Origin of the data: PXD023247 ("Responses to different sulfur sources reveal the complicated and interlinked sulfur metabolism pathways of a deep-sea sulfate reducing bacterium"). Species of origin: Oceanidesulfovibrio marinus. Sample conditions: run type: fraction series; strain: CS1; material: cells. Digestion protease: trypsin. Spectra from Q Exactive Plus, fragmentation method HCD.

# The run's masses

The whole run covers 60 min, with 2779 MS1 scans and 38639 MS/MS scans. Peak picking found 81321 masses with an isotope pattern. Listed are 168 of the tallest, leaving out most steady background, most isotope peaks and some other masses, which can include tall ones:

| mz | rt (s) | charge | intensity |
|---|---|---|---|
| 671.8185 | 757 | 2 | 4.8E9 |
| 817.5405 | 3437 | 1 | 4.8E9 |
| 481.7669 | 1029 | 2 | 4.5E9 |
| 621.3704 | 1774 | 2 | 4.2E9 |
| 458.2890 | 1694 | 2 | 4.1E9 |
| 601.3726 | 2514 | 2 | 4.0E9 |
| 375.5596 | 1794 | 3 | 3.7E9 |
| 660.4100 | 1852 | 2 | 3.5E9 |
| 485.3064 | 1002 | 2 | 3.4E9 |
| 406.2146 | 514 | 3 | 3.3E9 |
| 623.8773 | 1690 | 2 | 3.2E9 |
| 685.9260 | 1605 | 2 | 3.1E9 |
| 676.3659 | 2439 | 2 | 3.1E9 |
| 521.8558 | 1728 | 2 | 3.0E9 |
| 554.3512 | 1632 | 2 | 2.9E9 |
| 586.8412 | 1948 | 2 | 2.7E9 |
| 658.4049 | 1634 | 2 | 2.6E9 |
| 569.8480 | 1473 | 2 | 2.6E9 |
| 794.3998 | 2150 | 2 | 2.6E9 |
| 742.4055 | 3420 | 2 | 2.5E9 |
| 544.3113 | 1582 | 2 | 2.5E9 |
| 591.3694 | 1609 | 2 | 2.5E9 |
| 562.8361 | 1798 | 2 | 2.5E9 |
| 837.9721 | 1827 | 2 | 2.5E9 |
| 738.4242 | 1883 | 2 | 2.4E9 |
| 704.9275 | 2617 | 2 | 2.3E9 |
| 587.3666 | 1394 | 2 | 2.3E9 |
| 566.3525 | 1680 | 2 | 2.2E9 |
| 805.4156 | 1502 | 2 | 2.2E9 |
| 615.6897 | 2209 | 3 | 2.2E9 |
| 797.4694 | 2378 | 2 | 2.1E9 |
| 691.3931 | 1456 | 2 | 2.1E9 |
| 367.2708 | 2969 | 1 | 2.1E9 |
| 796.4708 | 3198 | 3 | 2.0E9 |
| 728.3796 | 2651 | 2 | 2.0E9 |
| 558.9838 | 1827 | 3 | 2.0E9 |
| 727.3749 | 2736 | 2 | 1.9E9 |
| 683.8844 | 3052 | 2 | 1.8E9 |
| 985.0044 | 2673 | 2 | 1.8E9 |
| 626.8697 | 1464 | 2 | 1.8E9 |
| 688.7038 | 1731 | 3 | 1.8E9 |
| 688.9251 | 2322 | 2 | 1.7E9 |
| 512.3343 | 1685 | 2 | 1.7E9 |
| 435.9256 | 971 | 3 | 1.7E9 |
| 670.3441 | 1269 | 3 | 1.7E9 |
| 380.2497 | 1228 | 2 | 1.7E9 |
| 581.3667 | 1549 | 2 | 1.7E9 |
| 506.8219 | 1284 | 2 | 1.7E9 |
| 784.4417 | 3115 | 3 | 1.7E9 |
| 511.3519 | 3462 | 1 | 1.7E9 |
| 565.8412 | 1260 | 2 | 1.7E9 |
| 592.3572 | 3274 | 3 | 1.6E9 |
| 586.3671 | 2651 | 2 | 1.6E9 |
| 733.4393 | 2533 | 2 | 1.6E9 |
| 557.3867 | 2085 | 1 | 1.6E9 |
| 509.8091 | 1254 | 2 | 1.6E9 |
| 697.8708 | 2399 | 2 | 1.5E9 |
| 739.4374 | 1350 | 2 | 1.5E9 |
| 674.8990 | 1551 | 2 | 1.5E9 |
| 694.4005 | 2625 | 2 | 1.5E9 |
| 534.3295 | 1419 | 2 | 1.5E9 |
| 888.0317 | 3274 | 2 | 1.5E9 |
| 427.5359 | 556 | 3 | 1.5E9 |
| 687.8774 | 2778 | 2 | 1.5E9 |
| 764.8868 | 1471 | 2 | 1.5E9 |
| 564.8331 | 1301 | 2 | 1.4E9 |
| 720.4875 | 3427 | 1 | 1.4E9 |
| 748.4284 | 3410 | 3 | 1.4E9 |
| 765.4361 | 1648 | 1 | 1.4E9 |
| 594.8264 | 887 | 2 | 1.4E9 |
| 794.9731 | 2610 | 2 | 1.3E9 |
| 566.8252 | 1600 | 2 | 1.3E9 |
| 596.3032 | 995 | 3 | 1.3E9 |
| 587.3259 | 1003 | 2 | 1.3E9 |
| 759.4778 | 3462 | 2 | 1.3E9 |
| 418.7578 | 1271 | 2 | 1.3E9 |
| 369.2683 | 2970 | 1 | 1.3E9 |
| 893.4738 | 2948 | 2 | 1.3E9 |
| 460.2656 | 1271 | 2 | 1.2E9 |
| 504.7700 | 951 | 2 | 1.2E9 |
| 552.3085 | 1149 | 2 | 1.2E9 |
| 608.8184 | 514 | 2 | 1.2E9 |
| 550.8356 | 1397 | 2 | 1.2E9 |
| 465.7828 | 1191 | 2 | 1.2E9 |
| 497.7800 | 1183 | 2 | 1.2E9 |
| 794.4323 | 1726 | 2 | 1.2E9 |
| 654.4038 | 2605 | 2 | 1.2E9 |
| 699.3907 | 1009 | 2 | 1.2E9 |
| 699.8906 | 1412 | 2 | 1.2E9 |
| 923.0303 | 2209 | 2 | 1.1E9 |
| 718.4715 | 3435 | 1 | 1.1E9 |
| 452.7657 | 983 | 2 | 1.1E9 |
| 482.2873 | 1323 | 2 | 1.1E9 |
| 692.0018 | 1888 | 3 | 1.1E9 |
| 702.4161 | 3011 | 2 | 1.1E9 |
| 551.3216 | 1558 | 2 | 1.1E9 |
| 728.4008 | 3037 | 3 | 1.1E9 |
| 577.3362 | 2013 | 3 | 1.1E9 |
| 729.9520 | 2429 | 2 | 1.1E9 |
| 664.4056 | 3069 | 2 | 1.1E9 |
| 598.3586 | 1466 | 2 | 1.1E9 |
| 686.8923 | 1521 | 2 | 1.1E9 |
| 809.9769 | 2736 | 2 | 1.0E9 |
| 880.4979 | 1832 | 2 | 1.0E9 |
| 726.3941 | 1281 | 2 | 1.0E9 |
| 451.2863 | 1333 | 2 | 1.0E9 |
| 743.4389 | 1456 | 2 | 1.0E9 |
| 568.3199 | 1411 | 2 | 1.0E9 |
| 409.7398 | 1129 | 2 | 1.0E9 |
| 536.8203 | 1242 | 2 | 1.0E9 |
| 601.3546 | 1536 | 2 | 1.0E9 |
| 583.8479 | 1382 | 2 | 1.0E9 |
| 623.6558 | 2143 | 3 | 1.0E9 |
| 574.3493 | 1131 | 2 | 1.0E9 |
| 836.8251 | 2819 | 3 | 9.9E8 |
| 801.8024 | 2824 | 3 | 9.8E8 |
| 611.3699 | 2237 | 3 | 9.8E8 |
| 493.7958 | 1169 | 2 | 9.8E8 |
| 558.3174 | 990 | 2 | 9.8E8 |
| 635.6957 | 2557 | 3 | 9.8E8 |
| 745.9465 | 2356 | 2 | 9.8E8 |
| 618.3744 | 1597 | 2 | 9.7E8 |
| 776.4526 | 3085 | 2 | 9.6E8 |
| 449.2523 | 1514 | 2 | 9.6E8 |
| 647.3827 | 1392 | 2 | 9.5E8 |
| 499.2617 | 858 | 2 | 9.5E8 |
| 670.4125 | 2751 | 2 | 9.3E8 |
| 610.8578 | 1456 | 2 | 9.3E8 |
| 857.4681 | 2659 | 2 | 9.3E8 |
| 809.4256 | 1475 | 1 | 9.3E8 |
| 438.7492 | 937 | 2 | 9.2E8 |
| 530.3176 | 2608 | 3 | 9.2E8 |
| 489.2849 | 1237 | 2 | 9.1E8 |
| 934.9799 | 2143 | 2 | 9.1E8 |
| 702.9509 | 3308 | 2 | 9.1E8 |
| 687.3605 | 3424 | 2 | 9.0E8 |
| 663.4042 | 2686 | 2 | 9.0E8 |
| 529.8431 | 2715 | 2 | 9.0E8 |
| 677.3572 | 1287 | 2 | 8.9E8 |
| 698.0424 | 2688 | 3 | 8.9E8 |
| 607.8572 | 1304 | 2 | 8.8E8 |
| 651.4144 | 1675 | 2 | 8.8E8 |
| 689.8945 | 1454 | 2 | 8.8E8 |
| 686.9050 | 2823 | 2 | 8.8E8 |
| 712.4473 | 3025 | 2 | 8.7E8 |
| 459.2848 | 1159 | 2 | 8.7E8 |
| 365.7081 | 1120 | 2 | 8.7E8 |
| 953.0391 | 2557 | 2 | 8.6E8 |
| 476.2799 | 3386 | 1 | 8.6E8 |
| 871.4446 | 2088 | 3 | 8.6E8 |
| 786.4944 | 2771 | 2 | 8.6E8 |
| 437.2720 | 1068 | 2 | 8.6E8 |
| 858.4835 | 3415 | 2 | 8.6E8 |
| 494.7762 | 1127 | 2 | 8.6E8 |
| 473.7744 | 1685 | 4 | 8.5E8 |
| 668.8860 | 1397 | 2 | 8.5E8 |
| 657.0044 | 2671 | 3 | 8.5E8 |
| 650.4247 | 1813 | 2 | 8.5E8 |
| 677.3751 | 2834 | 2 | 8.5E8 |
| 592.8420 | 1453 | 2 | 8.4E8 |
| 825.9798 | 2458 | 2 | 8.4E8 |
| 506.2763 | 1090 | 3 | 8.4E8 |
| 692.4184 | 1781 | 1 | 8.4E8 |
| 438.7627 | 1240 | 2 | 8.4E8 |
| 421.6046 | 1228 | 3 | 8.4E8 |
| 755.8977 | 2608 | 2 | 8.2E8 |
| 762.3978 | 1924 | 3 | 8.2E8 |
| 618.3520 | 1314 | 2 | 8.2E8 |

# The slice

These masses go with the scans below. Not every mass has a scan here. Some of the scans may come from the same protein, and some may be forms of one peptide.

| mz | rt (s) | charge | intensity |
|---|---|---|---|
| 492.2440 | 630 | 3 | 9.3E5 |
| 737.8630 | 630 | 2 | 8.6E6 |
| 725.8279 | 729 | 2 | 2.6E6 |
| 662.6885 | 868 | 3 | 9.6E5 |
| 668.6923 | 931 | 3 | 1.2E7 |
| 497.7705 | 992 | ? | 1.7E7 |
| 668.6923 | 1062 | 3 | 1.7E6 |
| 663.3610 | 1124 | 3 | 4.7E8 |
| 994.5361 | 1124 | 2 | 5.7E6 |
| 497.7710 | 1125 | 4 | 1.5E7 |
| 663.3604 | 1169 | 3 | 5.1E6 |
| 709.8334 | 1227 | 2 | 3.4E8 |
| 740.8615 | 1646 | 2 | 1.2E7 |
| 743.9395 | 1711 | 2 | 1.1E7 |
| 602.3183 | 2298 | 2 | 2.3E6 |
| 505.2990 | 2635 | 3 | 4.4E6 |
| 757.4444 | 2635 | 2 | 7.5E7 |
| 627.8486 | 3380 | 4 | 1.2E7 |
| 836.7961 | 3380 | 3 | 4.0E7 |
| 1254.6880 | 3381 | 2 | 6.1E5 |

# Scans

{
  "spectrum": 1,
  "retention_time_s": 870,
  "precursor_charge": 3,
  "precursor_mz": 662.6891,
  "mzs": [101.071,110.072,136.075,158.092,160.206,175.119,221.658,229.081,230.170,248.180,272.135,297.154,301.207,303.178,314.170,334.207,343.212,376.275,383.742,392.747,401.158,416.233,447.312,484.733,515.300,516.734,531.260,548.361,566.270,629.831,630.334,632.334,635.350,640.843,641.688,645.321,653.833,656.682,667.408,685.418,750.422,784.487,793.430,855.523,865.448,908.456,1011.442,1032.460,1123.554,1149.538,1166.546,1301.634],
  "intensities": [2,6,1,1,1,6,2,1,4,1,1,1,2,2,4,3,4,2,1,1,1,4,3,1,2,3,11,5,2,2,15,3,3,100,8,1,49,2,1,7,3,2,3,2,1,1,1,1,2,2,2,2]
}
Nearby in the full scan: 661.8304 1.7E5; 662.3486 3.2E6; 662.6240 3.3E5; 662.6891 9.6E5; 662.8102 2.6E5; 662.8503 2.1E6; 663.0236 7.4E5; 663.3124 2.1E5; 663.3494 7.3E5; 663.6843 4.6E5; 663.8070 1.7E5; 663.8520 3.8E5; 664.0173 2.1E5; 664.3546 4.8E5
Potential peptides:
* (+229.16)-DGSM(+15.99)T(-18.01)GQQVAVHTAK(+229.16) (0.15)
* (+229.16)-D(-18.01)GSM(+15.99)TGQQVAVHTAK(+229.16) (0.10)
* (+229.16)-DGS(-18.01)M(+15.99)TGQQVAVHTAK(+229.16) (0.10)
Source protein: Uncharacterized protein (E8L03_08700, A0ABX6NEH1), if the peptide is right
Peak assignments (first sequence): imm Q 101.071, imm H 110.072, tag ion 230.170, y4-18^2 334.207, y4^2 343.212, y1 376.275, y5-18^2 383.742, y5^2 392.747, y2 447.312, y3 548.361, p-18^3 656.682, y4-18 667.408, y4 685.418, y5 784.487, y6 855.523, b8 1032.460, b11 1301.634

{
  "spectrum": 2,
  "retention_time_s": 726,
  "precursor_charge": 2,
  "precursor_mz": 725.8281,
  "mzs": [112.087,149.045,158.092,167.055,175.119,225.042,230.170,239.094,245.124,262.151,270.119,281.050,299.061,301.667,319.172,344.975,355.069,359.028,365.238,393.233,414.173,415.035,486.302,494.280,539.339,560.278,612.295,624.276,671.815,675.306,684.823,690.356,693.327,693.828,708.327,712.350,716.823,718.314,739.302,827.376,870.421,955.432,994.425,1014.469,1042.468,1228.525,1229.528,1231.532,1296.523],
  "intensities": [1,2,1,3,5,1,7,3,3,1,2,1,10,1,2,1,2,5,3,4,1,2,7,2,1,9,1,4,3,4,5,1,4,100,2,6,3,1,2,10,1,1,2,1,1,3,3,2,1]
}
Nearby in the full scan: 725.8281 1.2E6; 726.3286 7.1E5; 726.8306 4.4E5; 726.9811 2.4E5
Potential peptides:
* (+229.16)-YTW(+31.99)DQSM(+15.99)SR (0.90)
Source protein: Uncharacterized protein (E8L03_08700, A0ABX6NEH1)
Peak assignments: imm R-17 112.087, y1-17 158.092, y1 175.119, tag ion 230.170, y2-17 245.124, y2 262.151, a1 365.238, b1 393.233, b2 494.280, y5-64 560.278, y5 624.276, y6-64 675.306, p-64^2 693.828, b3 712.350, p-18^2 716.823, y6 739.302, b4 827.376, b5 955.432, y8-64 994.425, a6 1014.469, b6 1042.468

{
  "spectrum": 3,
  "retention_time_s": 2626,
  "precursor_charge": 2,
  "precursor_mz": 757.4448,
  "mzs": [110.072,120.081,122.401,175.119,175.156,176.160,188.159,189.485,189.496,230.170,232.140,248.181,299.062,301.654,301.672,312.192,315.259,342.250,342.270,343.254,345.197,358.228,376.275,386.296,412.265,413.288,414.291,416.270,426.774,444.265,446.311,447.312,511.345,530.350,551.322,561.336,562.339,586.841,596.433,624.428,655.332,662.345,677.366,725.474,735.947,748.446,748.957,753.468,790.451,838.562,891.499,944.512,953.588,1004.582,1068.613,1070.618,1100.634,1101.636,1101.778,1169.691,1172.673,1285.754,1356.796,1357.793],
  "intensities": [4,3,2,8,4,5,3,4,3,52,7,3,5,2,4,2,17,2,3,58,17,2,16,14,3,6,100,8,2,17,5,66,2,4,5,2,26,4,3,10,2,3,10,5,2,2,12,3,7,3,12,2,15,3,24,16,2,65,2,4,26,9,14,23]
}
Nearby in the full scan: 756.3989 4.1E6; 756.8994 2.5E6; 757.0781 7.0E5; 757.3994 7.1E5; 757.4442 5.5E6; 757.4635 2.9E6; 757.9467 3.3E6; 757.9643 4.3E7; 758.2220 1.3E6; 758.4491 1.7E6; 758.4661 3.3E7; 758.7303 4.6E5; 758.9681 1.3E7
Potential peptides:
* (+229.16)-DVPIVVLSTEGR (0.90)
Source protein: Response regulator (DQK91_12890, A0A6P1ZEL6)
Peak assignments: y1 175.119, tag ion 230.170, y2 232.140, b1 345.197, a2 416.270, b2 444.265, y6 662.345, b5 753.468, y10 1070.618, y11 1169.691
Likely co-fragmented peptide: (+229.16)-LAPLTLDDAK(+229.16)/2 at m/z 757.96, with y1 376.275, b2 414.291, y2 447.312, b3 511.345, y3 562.339, b4 624.428, y4 677.366, b5 725.474, y5 790.451, b6 838.562, y6 891.499, b7 953.588, y7 1004.582, b8 1068.613, y8 1101.636, y9 1172.673

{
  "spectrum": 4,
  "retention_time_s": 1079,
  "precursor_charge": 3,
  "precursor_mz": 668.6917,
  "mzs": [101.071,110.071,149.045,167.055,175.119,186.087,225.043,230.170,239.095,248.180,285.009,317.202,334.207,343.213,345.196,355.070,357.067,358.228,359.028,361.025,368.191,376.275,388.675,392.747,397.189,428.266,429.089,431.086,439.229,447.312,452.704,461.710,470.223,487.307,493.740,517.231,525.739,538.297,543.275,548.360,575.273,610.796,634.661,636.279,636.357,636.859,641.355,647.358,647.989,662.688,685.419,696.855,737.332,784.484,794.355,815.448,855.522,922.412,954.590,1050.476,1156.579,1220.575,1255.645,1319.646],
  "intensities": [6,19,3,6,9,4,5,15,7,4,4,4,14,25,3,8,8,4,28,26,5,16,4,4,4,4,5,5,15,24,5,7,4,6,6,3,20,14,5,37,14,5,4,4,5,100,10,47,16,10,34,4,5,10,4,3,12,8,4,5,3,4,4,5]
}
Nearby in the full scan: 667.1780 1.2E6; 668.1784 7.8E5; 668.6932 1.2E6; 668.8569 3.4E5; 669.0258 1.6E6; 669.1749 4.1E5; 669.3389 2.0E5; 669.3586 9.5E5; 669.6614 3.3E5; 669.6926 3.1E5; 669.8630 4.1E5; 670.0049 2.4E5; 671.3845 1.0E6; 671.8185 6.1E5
Potential peptides:
* (+229.16)-DGSM(+15.99)TGQQVAVHTAK(+229.16) (0.99)
Source protein: Uncharacterized protein (E8L03_08700, A0ABX6NEH1)
Peak assignments: imm Q 101.071, imm H 110.071, tag ion 230.170, a1 317.202, y4-18^2 334.207, y4^2 343.213, b1 345.196, y1 376.275, y5^2 392.747, y6^2 428.266, y2 447.312, y3 548.360, b4 636.279, p-64^3 647.358, p-18^3 662.688, y4 685.419, b5 737.332, y5 784.484, b6 794.355, y6 855.522, b7 922.412, y7 954.590, b8 1050.476, b10-64 1156.579, b10 1220.575, b11-64 1255.645, b11 1319.646

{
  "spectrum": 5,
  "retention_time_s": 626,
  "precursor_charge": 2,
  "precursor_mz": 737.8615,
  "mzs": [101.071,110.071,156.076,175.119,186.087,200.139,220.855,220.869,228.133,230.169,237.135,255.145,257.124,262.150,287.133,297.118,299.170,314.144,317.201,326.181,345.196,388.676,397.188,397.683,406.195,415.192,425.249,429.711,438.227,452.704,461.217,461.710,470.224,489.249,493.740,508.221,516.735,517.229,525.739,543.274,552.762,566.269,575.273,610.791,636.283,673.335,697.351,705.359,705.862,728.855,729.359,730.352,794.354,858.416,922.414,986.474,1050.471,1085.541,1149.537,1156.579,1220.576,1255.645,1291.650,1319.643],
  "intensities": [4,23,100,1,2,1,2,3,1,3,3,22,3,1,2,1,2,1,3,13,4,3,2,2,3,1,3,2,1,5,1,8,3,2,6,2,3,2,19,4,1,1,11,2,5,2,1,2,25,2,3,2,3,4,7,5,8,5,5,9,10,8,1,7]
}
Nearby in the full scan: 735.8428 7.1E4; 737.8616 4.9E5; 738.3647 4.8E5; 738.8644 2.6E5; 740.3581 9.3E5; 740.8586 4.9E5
Compared with scan 4, this peptide measures about 529.34 Da lighter. Recurring here: scan 4's b1, b4, b6, b7, b8, b10 and b11. Shifted by that mass: scan 4's y4 to 156.076 (y1 here), y5 to 255.145 (y2 here), y6 to 326.181 (y3 here), y7 to 425.249 (y4 here).
Potential peptides:
* (+229.16)-DGSM(+15.99)TGQQVAVH (0.99)
Source protein: Uncharacterized protein (E8L03_08700, A0ABX6NEH1)
Peak assignments: imm Q 101.071, imm H 110.071, y1 156.076, internal-GQ 186.087, internal-QV-28 200.139, internal-QV 228.133, tag ion 230.169, y2-18 237.135, y2 255.145, internal-QQ 257.124, internal-TGQ 287.133, internal-QVA 299.170, internal-GQQ 314.144, a1 317.201, y3 326.181, b1 345.196, internal-TGQQ 415.192, y4 425.249, b3 489.249, y9^2 493.740, b4 636.283, b5-64 673.335, p-64^2 705.862, p-18^2 728.855, b6-64 730.352, b6 794.354, b7-64 858.416, b7 922.414, y9 986.474, b8 1050.471, b9-64 1085.541, b9 1149.537, b10-64 1156.579, b10 1220.576, b11-64 1255.645, a11 1291.650, b11 1319.643

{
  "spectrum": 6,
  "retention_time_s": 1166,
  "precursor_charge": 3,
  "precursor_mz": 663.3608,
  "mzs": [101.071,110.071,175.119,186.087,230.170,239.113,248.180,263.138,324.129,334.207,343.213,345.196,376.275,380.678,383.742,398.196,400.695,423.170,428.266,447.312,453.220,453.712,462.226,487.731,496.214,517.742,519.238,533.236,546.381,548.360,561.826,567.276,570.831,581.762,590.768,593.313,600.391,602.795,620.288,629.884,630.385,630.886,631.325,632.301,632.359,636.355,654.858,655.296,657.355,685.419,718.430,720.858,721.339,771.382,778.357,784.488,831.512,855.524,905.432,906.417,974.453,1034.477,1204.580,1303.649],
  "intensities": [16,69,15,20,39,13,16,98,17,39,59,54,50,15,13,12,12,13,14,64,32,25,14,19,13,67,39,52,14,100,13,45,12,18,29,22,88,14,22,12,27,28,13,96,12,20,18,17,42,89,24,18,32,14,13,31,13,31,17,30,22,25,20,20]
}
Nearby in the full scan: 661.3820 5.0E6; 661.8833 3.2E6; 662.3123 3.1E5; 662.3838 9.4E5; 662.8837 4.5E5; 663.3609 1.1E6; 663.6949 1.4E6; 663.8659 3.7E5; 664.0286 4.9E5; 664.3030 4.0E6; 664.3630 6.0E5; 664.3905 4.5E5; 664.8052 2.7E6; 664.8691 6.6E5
Compared with scan 4, the neutral mass is about 15.99 Da lighter. The peaks in common include scan 4's y1, y2, y3, y4, y4^2, y5, y6 and y6^2. Shifted by that mass: that scan's b4 to 620.288, b5 to 721.339, b6 to 778.357, b7 to 906.417, b8 to 1034.477.
Potential peptides:
* (+229.16)-DGSMTGQQVAVHTAK(+229.16) (0.99)
Source protein: Uncharacterized protein (E8L03_08700, A0ABX6NEH1)
Peak assignments: imm Q 101.071, imm H 110.071, internal-GQ 186.087, tag ion 230.170, internal-HT 239.113, y4-18^2 334.207, y4^2 343.213, b1 345.196, y1 376.275, y5-18^2 383.742, y6^2 428.266, y2 447.312, y3 548.360, b4 620.288, p-18^3 657.355, y4 685.419, b12^2 720.858, b5 721.339, b13^2 771.382, b6 778.357, y5 784.488, y6 855.524, b7 906.417, b8 1034.477, b10 1204.580, b11 1303.649

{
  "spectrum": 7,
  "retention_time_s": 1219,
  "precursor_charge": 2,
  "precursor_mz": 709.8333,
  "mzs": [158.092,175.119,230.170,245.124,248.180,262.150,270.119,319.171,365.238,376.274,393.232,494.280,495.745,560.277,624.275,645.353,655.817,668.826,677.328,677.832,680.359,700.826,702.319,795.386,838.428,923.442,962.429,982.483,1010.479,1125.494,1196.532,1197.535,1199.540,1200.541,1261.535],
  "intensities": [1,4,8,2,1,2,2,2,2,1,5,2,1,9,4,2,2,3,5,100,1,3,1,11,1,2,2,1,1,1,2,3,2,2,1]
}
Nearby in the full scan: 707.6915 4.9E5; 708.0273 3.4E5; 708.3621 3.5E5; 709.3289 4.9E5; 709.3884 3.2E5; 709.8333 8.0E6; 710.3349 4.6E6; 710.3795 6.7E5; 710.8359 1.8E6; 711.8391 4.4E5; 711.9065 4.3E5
Compared with scan 2, the neutral mass is about 31.99 Da lighter. Shared peaks include that scan's b1, b2, y1, y2 and y5. Shifted by that mass: scan 2's b3 to 680.359, b4 to 795.386, b5 to 923.442, b6 to 1010.479.
Potential peptides:
* (+229.16)-YTWDQSM(+15.99)SR (0.99)
Source protein: Uncharacterized protein (E8L03_08700, A0ABX6NEH1)
Peak assignments: y1-17 158.092, y1 175.119, tag ion 230.170, y2-17 245.124, y2 262.150, a1 365.238, b1 393.232, b2 494.280, y5-64 560.277, y5 624.275, p-64^2 677.832, b3 680.359, p-18^2 700.826, b4 795.386, b5 923.442, y8-64 962.429, a6 982.483, b6 1010.479

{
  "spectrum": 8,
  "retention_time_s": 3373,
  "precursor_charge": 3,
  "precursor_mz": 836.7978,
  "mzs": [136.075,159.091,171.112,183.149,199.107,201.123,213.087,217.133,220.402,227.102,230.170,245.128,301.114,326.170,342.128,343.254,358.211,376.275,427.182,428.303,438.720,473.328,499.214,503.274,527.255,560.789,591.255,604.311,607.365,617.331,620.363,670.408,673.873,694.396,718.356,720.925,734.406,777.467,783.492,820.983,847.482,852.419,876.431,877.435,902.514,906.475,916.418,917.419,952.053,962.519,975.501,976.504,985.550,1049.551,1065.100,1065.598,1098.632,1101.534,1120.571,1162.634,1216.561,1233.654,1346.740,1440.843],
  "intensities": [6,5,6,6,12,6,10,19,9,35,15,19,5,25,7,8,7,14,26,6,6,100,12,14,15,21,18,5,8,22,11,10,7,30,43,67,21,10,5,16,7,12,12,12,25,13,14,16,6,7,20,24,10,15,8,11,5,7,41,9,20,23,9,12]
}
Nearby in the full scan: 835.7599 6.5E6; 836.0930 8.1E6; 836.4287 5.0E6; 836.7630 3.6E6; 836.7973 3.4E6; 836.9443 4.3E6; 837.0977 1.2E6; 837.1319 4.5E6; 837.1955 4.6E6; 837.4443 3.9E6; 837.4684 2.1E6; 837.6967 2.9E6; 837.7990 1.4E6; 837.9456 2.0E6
Potential peptides:
* (+229.16)-LYTSPDVDLIISDINM(+15.99)PK(+229.16) (0.99)
Source protein: Response regulator (DQK91_12890, A0A6P1ZEL6)
Peak assignments: imm Y 136.075, tag ion 230.170, b1 343.254, y1 376.275, internal-PDVD 427.182, y2 473.328, b3 607.365, y3 620.363, y4-64 670.408, b4 694.396, y4 734.406, y5-64 783.492, y5 847.482, b6 906.475, y6 962.519, y7-64 985.550, y7 1049.551, y8-64 1098.632, b8 1120.571, y8 1162.634, b9 1233.654, b10 1346.740
Likely co-fragmented peptide: (+229.16)-EGSTNPTGQDPEVYSLPEMIDILRPK(+229.16)/4 at m/z 836.94, with b4 604.311, b5 718.356, b9 1101.534, b10 1216.561, y10 1440.843

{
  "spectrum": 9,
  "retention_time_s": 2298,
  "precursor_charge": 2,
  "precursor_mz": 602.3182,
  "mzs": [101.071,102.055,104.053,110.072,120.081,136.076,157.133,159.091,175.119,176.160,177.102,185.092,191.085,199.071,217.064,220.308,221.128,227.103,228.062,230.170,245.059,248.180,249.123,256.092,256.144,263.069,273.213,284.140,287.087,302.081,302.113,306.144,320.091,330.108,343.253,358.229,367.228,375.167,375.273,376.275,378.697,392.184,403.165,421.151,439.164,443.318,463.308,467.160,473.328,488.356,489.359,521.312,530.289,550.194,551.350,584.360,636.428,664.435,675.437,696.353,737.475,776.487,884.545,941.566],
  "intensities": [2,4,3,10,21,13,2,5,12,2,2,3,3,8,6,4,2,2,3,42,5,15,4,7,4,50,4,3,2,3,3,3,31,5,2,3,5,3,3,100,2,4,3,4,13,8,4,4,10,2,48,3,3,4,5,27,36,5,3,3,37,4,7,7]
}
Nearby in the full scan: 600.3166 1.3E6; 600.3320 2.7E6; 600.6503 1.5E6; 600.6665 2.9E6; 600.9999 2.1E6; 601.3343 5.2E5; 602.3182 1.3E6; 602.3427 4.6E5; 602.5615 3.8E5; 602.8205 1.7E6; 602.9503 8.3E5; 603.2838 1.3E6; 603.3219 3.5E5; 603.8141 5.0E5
Potential peptides:
* M(+15.99)DGFTFIK(+229.16) (0.99)
Source protein: Response regulator (DQK91_12890, A0A6P1ZEL6)
Peak assignments: imm M 104.053, imm F 120.081, b2-64 199.071, internal-FT-28 221.128, tag ion 230.170, b2-18 245.059, internal-FT 249.123, b3-64 256.092, b2 263.069, b3-18 302.081, internal-GFT 306.144, b3 320.091, y1 376.275, a4 439.164, b4 467.160, y2 489.359, b5-18 550.194, y3 636.428, y4 737.475, y5 884.545, y6 941.566

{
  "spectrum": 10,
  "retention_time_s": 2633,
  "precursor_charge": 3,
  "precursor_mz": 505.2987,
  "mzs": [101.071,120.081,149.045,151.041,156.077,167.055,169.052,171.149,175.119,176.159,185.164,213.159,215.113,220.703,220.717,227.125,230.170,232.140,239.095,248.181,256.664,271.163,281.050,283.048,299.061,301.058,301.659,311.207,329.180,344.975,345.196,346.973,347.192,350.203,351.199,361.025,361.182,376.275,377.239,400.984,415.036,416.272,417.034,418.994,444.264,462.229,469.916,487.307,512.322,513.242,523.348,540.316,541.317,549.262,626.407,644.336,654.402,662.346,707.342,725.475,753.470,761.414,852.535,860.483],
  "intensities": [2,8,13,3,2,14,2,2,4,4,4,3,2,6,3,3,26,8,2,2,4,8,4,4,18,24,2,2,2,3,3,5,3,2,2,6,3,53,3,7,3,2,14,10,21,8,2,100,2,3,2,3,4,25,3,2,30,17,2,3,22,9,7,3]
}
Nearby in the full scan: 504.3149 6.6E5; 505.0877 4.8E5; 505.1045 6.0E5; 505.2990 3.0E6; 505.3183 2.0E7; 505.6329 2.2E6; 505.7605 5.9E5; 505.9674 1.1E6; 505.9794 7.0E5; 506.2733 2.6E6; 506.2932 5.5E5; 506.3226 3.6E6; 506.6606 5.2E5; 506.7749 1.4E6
The same neutral mass as scan 3, in a different charge state and at about the same time. The peaks in common include that scan's b1, b2, b5, y1, y2 and y6.
Potential peptides:
* (+229.16)-DVPIVVLSTEGR (0.99)
Source protein: Response regulator (DQK91_12890, A0A6P1ZEL6)
Peak assignments: y1 175.119, y2-17 215.113, tag ion 230.170, y2 232.140, b1 345.196, y3 361.182, a2 416.272, b2 444.264, y4 462.229, b3 541.317, y5 549.262, a4 626.407, y6-18 644.336, b4 654.402, y6 662.346, a5 725.475, b5 753.470, y7 761.414, b6 852.535, y8 860.483

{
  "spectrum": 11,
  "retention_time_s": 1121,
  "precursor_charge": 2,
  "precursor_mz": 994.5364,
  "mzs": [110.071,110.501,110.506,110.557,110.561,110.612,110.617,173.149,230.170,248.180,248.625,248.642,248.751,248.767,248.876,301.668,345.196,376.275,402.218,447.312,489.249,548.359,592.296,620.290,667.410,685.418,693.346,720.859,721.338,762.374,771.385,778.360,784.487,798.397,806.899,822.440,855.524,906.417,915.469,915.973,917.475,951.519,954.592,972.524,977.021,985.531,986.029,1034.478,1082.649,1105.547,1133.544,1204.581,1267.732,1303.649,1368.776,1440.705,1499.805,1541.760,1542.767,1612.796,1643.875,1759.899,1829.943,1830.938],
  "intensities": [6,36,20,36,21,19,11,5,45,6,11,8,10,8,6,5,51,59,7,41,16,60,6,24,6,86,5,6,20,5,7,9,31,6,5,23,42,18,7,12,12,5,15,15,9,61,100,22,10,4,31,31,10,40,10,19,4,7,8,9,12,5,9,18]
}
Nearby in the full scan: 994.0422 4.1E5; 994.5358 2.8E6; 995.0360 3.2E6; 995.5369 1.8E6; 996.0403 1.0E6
The same neutral mass as scan 6, in a different charge state. Shared peaks include that scan's b12^2, b13^2, y1, y2, y3, y4, y5 and y6.
Potential peptides:
* (+229.16)-DGSMTGQQVAVHTAK(+229.16) (0.99)
Source protein: Uncharacterized protein (E8L03_08700, A0ABX6NEH1)
Peak assignments: imm H 110.071, tag ion 230.170, b1 345.196, y1 376.275, b2 402.218, y2 447.312, b3 489.249, y3 548.359, a4 592.296, b4 620.290, y4-18 667.410, y4 685.418, a5 693.346, b12^2 720.859, b5 721.338, b13-18^2 762.374, b13^2 771.385, b6 778.360, y5 784.487, b14^2 806.899, y14^2 822.440, y6 855.524, b7 906.417, y7 954.592, p-18^2 985.531, p-17^2 986.029, b8 1034.478, y8 1082.649, a9 1105.547, b9 1133.544, b10 1204.581, y10 1267.732, b11 1303.649, y11 1368.776, b12 1440.705, y12 1499.805, b13 1541.760, b13 M+1 1542.767, b14 1612.796, y14 1643.875

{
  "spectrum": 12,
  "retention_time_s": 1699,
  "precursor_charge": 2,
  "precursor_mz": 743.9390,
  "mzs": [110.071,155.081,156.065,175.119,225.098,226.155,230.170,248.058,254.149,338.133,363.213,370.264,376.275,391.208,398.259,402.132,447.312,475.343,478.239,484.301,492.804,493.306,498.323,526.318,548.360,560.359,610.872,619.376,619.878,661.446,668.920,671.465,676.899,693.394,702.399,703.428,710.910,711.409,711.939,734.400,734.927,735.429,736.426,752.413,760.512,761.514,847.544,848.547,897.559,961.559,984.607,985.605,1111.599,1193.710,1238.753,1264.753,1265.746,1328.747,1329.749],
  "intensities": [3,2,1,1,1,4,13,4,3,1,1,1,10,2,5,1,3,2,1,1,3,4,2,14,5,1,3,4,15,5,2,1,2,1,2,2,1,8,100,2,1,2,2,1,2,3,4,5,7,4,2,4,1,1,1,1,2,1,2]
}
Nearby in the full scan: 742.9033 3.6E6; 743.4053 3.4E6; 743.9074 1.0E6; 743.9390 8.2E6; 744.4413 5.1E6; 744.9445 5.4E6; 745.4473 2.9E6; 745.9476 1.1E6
Potential peptides:
* (+229.16)-PAQPEM(+15.99)LVK(+229.16) (0.99)
Source protein: Response regulator (DQK91_12890, A0A6P1ZEL6)
Peak assignments: tag ion 230.170, a2 370.264, y1 376.275, b2 398.259, y2 475.343, a3 498.323, b3 526.318, y4-64 671.465, p-64^2 711.939, b5-18 734.400, p-18^2 734.927, p-17^2 735.429, b5 752.413, y6-64 897.559, y6 961.559, b8 1111.599

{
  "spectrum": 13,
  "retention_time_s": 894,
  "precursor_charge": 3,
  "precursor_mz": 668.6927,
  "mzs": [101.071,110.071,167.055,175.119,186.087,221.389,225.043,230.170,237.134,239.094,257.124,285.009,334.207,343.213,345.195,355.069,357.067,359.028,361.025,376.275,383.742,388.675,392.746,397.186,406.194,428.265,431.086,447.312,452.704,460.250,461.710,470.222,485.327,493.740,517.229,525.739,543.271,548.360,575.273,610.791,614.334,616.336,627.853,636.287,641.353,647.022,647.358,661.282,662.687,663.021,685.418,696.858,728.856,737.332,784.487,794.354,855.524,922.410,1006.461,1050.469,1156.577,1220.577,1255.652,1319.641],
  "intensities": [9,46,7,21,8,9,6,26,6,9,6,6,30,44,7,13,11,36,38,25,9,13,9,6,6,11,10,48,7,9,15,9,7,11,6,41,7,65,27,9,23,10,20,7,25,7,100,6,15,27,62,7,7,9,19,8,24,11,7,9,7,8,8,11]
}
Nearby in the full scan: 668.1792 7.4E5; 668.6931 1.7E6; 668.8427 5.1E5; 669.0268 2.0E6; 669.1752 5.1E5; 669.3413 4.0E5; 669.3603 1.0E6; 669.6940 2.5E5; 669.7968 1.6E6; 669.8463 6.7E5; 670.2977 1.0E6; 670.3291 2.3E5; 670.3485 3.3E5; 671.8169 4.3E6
Same precursor as scan 4, but 3 min earlier. The peaks in common include that scan's y2, y3, y4, y4^2, y5, y5^2, y6 and y6^2.
Potential peptides:
* (+229.16)-DGSM(+15.99)TGQQVAVHTAK(+229.16) (0.99)
Source protein: Uncharacterized protein (E8L03_08700, A0ABX6NEH1)
Peak assignments: imm Q 101.071, imm H 110.071, internal-GQ 186.087, tag ion 230.170, internal-VH 237.134, internal-QQ 257.124, y4-18^2 334.207, y4^2 343.213, b1 345.195, y1 376.275, y5-18^2 383.742, y5^2 392.746, y6^2 428.265, y2 447.312, y3 548.360, b4 636.287, p-64^3 647.358, p-18^3 662.687, p-17^3 663.021, y4 685.418, b12^2 728.856, b5 737.332, y5 784.487, b6 794.354, y6 855.524, b7 922.410, b8 1050.469, b10-64 1156.577, b10 1220.577, b11-64 1255.652, b11 1319.641

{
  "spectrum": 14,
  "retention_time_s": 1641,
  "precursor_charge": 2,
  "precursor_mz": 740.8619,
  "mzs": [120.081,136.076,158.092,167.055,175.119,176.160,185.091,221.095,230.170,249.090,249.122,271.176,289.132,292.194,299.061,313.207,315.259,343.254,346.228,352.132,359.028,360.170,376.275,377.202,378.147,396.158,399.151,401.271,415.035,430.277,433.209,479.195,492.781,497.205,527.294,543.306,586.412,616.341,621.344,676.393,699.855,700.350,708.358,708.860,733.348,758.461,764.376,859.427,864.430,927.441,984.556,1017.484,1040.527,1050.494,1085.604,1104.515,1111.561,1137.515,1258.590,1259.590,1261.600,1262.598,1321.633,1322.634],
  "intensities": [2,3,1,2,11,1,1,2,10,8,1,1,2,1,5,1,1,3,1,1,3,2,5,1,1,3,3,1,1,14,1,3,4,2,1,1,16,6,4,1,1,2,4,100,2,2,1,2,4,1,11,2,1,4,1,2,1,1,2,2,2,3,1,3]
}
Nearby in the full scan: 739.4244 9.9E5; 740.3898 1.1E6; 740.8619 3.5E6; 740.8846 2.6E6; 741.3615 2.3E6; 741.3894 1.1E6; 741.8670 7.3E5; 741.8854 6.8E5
Potential peptides:
* (+229.16)-M(+15.99)SSNYYLAMR (0.90)
Source protein: Uncharacterized protein (E8L03_08700, A0ABX6NEH1)
Peak assignments: imm Y 136.076, y1-17 158.092, y1 175.119, tag ion 230.170, y2-17 289.132, y3-17 360.170, b1 377.202, p-64^2 708.860, b5-64 764.376, b6-64 927.441, y8 1017.484, b7-64 1040.527, b7 1104.515, b8-64 1111.561

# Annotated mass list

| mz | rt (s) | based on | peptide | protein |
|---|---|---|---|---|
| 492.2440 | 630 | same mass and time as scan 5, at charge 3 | (+229.16)-DGSM(+15.99)TGQQVAVH | Uncharacterized protein (A0ABX6NEH1) |
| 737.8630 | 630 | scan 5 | (+229.16)-DGSM(+15.99)TGQQVAVH | Uncharacterized protein (A0ABX6NEH1) |
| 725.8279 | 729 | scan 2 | (+229.16)-YTW(+31.99)DQSM(+15.99)SR | Uncharacterized protein (A0ABX6NEH1) |
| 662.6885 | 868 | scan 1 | (+229.16)-DGSM(+15.99)T(-18.01)GQQVAVHTAK(+229.16) (only a guess) | Uncharacterized protein (A0ABX6NEH1), if the peptide is right |
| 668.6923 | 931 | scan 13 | (+229.16)-DGSM(+15.99)TGQQVAVHTAK(+229.16) | Uncharacterized protein (A0ABX6NEH1) |
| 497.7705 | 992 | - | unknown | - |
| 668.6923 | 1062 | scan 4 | (+229.16)-DGSM(+15.99)TGQQVAVHTAK(+229.16) | Uncharacterized protein (A0ABX6NEH1) |
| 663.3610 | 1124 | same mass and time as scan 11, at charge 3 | (+229.16)-DGSMTGQQVAVHTAK(+229.16) | Uncharacterized protein (A0ABX6NEH1) |
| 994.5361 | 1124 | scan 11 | (+229.16)-DGSMTGQQVAVHTAK(+229.16) | Uncharacterized protein (A0ABX6NEH1) |
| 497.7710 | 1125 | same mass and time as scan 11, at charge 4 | (+229.16)-DGSMTGQQVAVHTAK(+229.16) | Uncharacterized protein (A0ABX6NEH1) |
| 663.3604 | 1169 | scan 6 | (+229.16)-DGSMTGQQVAVHTAK(+229.16) | Uncharacterized protein (A0ABX6NEH1) |
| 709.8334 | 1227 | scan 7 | (+229.16)-YTWDQSM(+15.99)SR | Uncharacterized protein (A0ABX6NEH1) |
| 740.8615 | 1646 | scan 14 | (+229.16)-M(+15.99)SSNYYLAMR | Uncharacterized protein (A0ABX6NEH1) |
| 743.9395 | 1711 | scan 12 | (+229.16)-PAQPEM(+15.99)LVK(+229.16) | Response regulator (A0A6P1ZEL6) |
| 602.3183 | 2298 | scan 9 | M(+15.99)DGFTFIK(+229.16) | Response regulator (A0A6P1ZEL6) |
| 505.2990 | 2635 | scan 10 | (+229.16)-DVPIVVLSTEGR | Response regulator (A0A6P1ZEL6) |
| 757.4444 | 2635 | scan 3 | (+229.16)-DVPIVVLSTEGR | Response regulator (A0A6P1ZEL6) |
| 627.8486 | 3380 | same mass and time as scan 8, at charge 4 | (+229.16)-LYTSPDVDLIISDINM(+15.99)PK(+229.16) | Response regulator (A0A6P1ZEL6) |
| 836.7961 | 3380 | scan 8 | (+229.16)-LYTSPDVDLIISDINM(+15.99)PK(+229.16) | Response regulator (A0A6P1ZEL6) |
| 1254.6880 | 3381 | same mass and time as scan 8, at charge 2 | (+229.16)-LYTSPDVDLIISDINM(+15.99)PK(+229.16) | Response regulator (A0A6P1ZEL6) |

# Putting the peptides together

- Scans 2, 4, 5, 6, 7, 11, 13 and 14: 4 peptides of Uncharacterized protein (E8L03_08700, A0ABX6NEH1). These scans cover residues 1-10, 51-65 and 104-112 of its 140 residues. Scan 1 may belong here too.
- Scans 3, 8, 9, 10 and 12: 4 peptides of Response regulator (DQK91_12890, A0A6P1ZEL6). These scans cover residues 42-67, 77-88 and 107-115 of its 122 residues.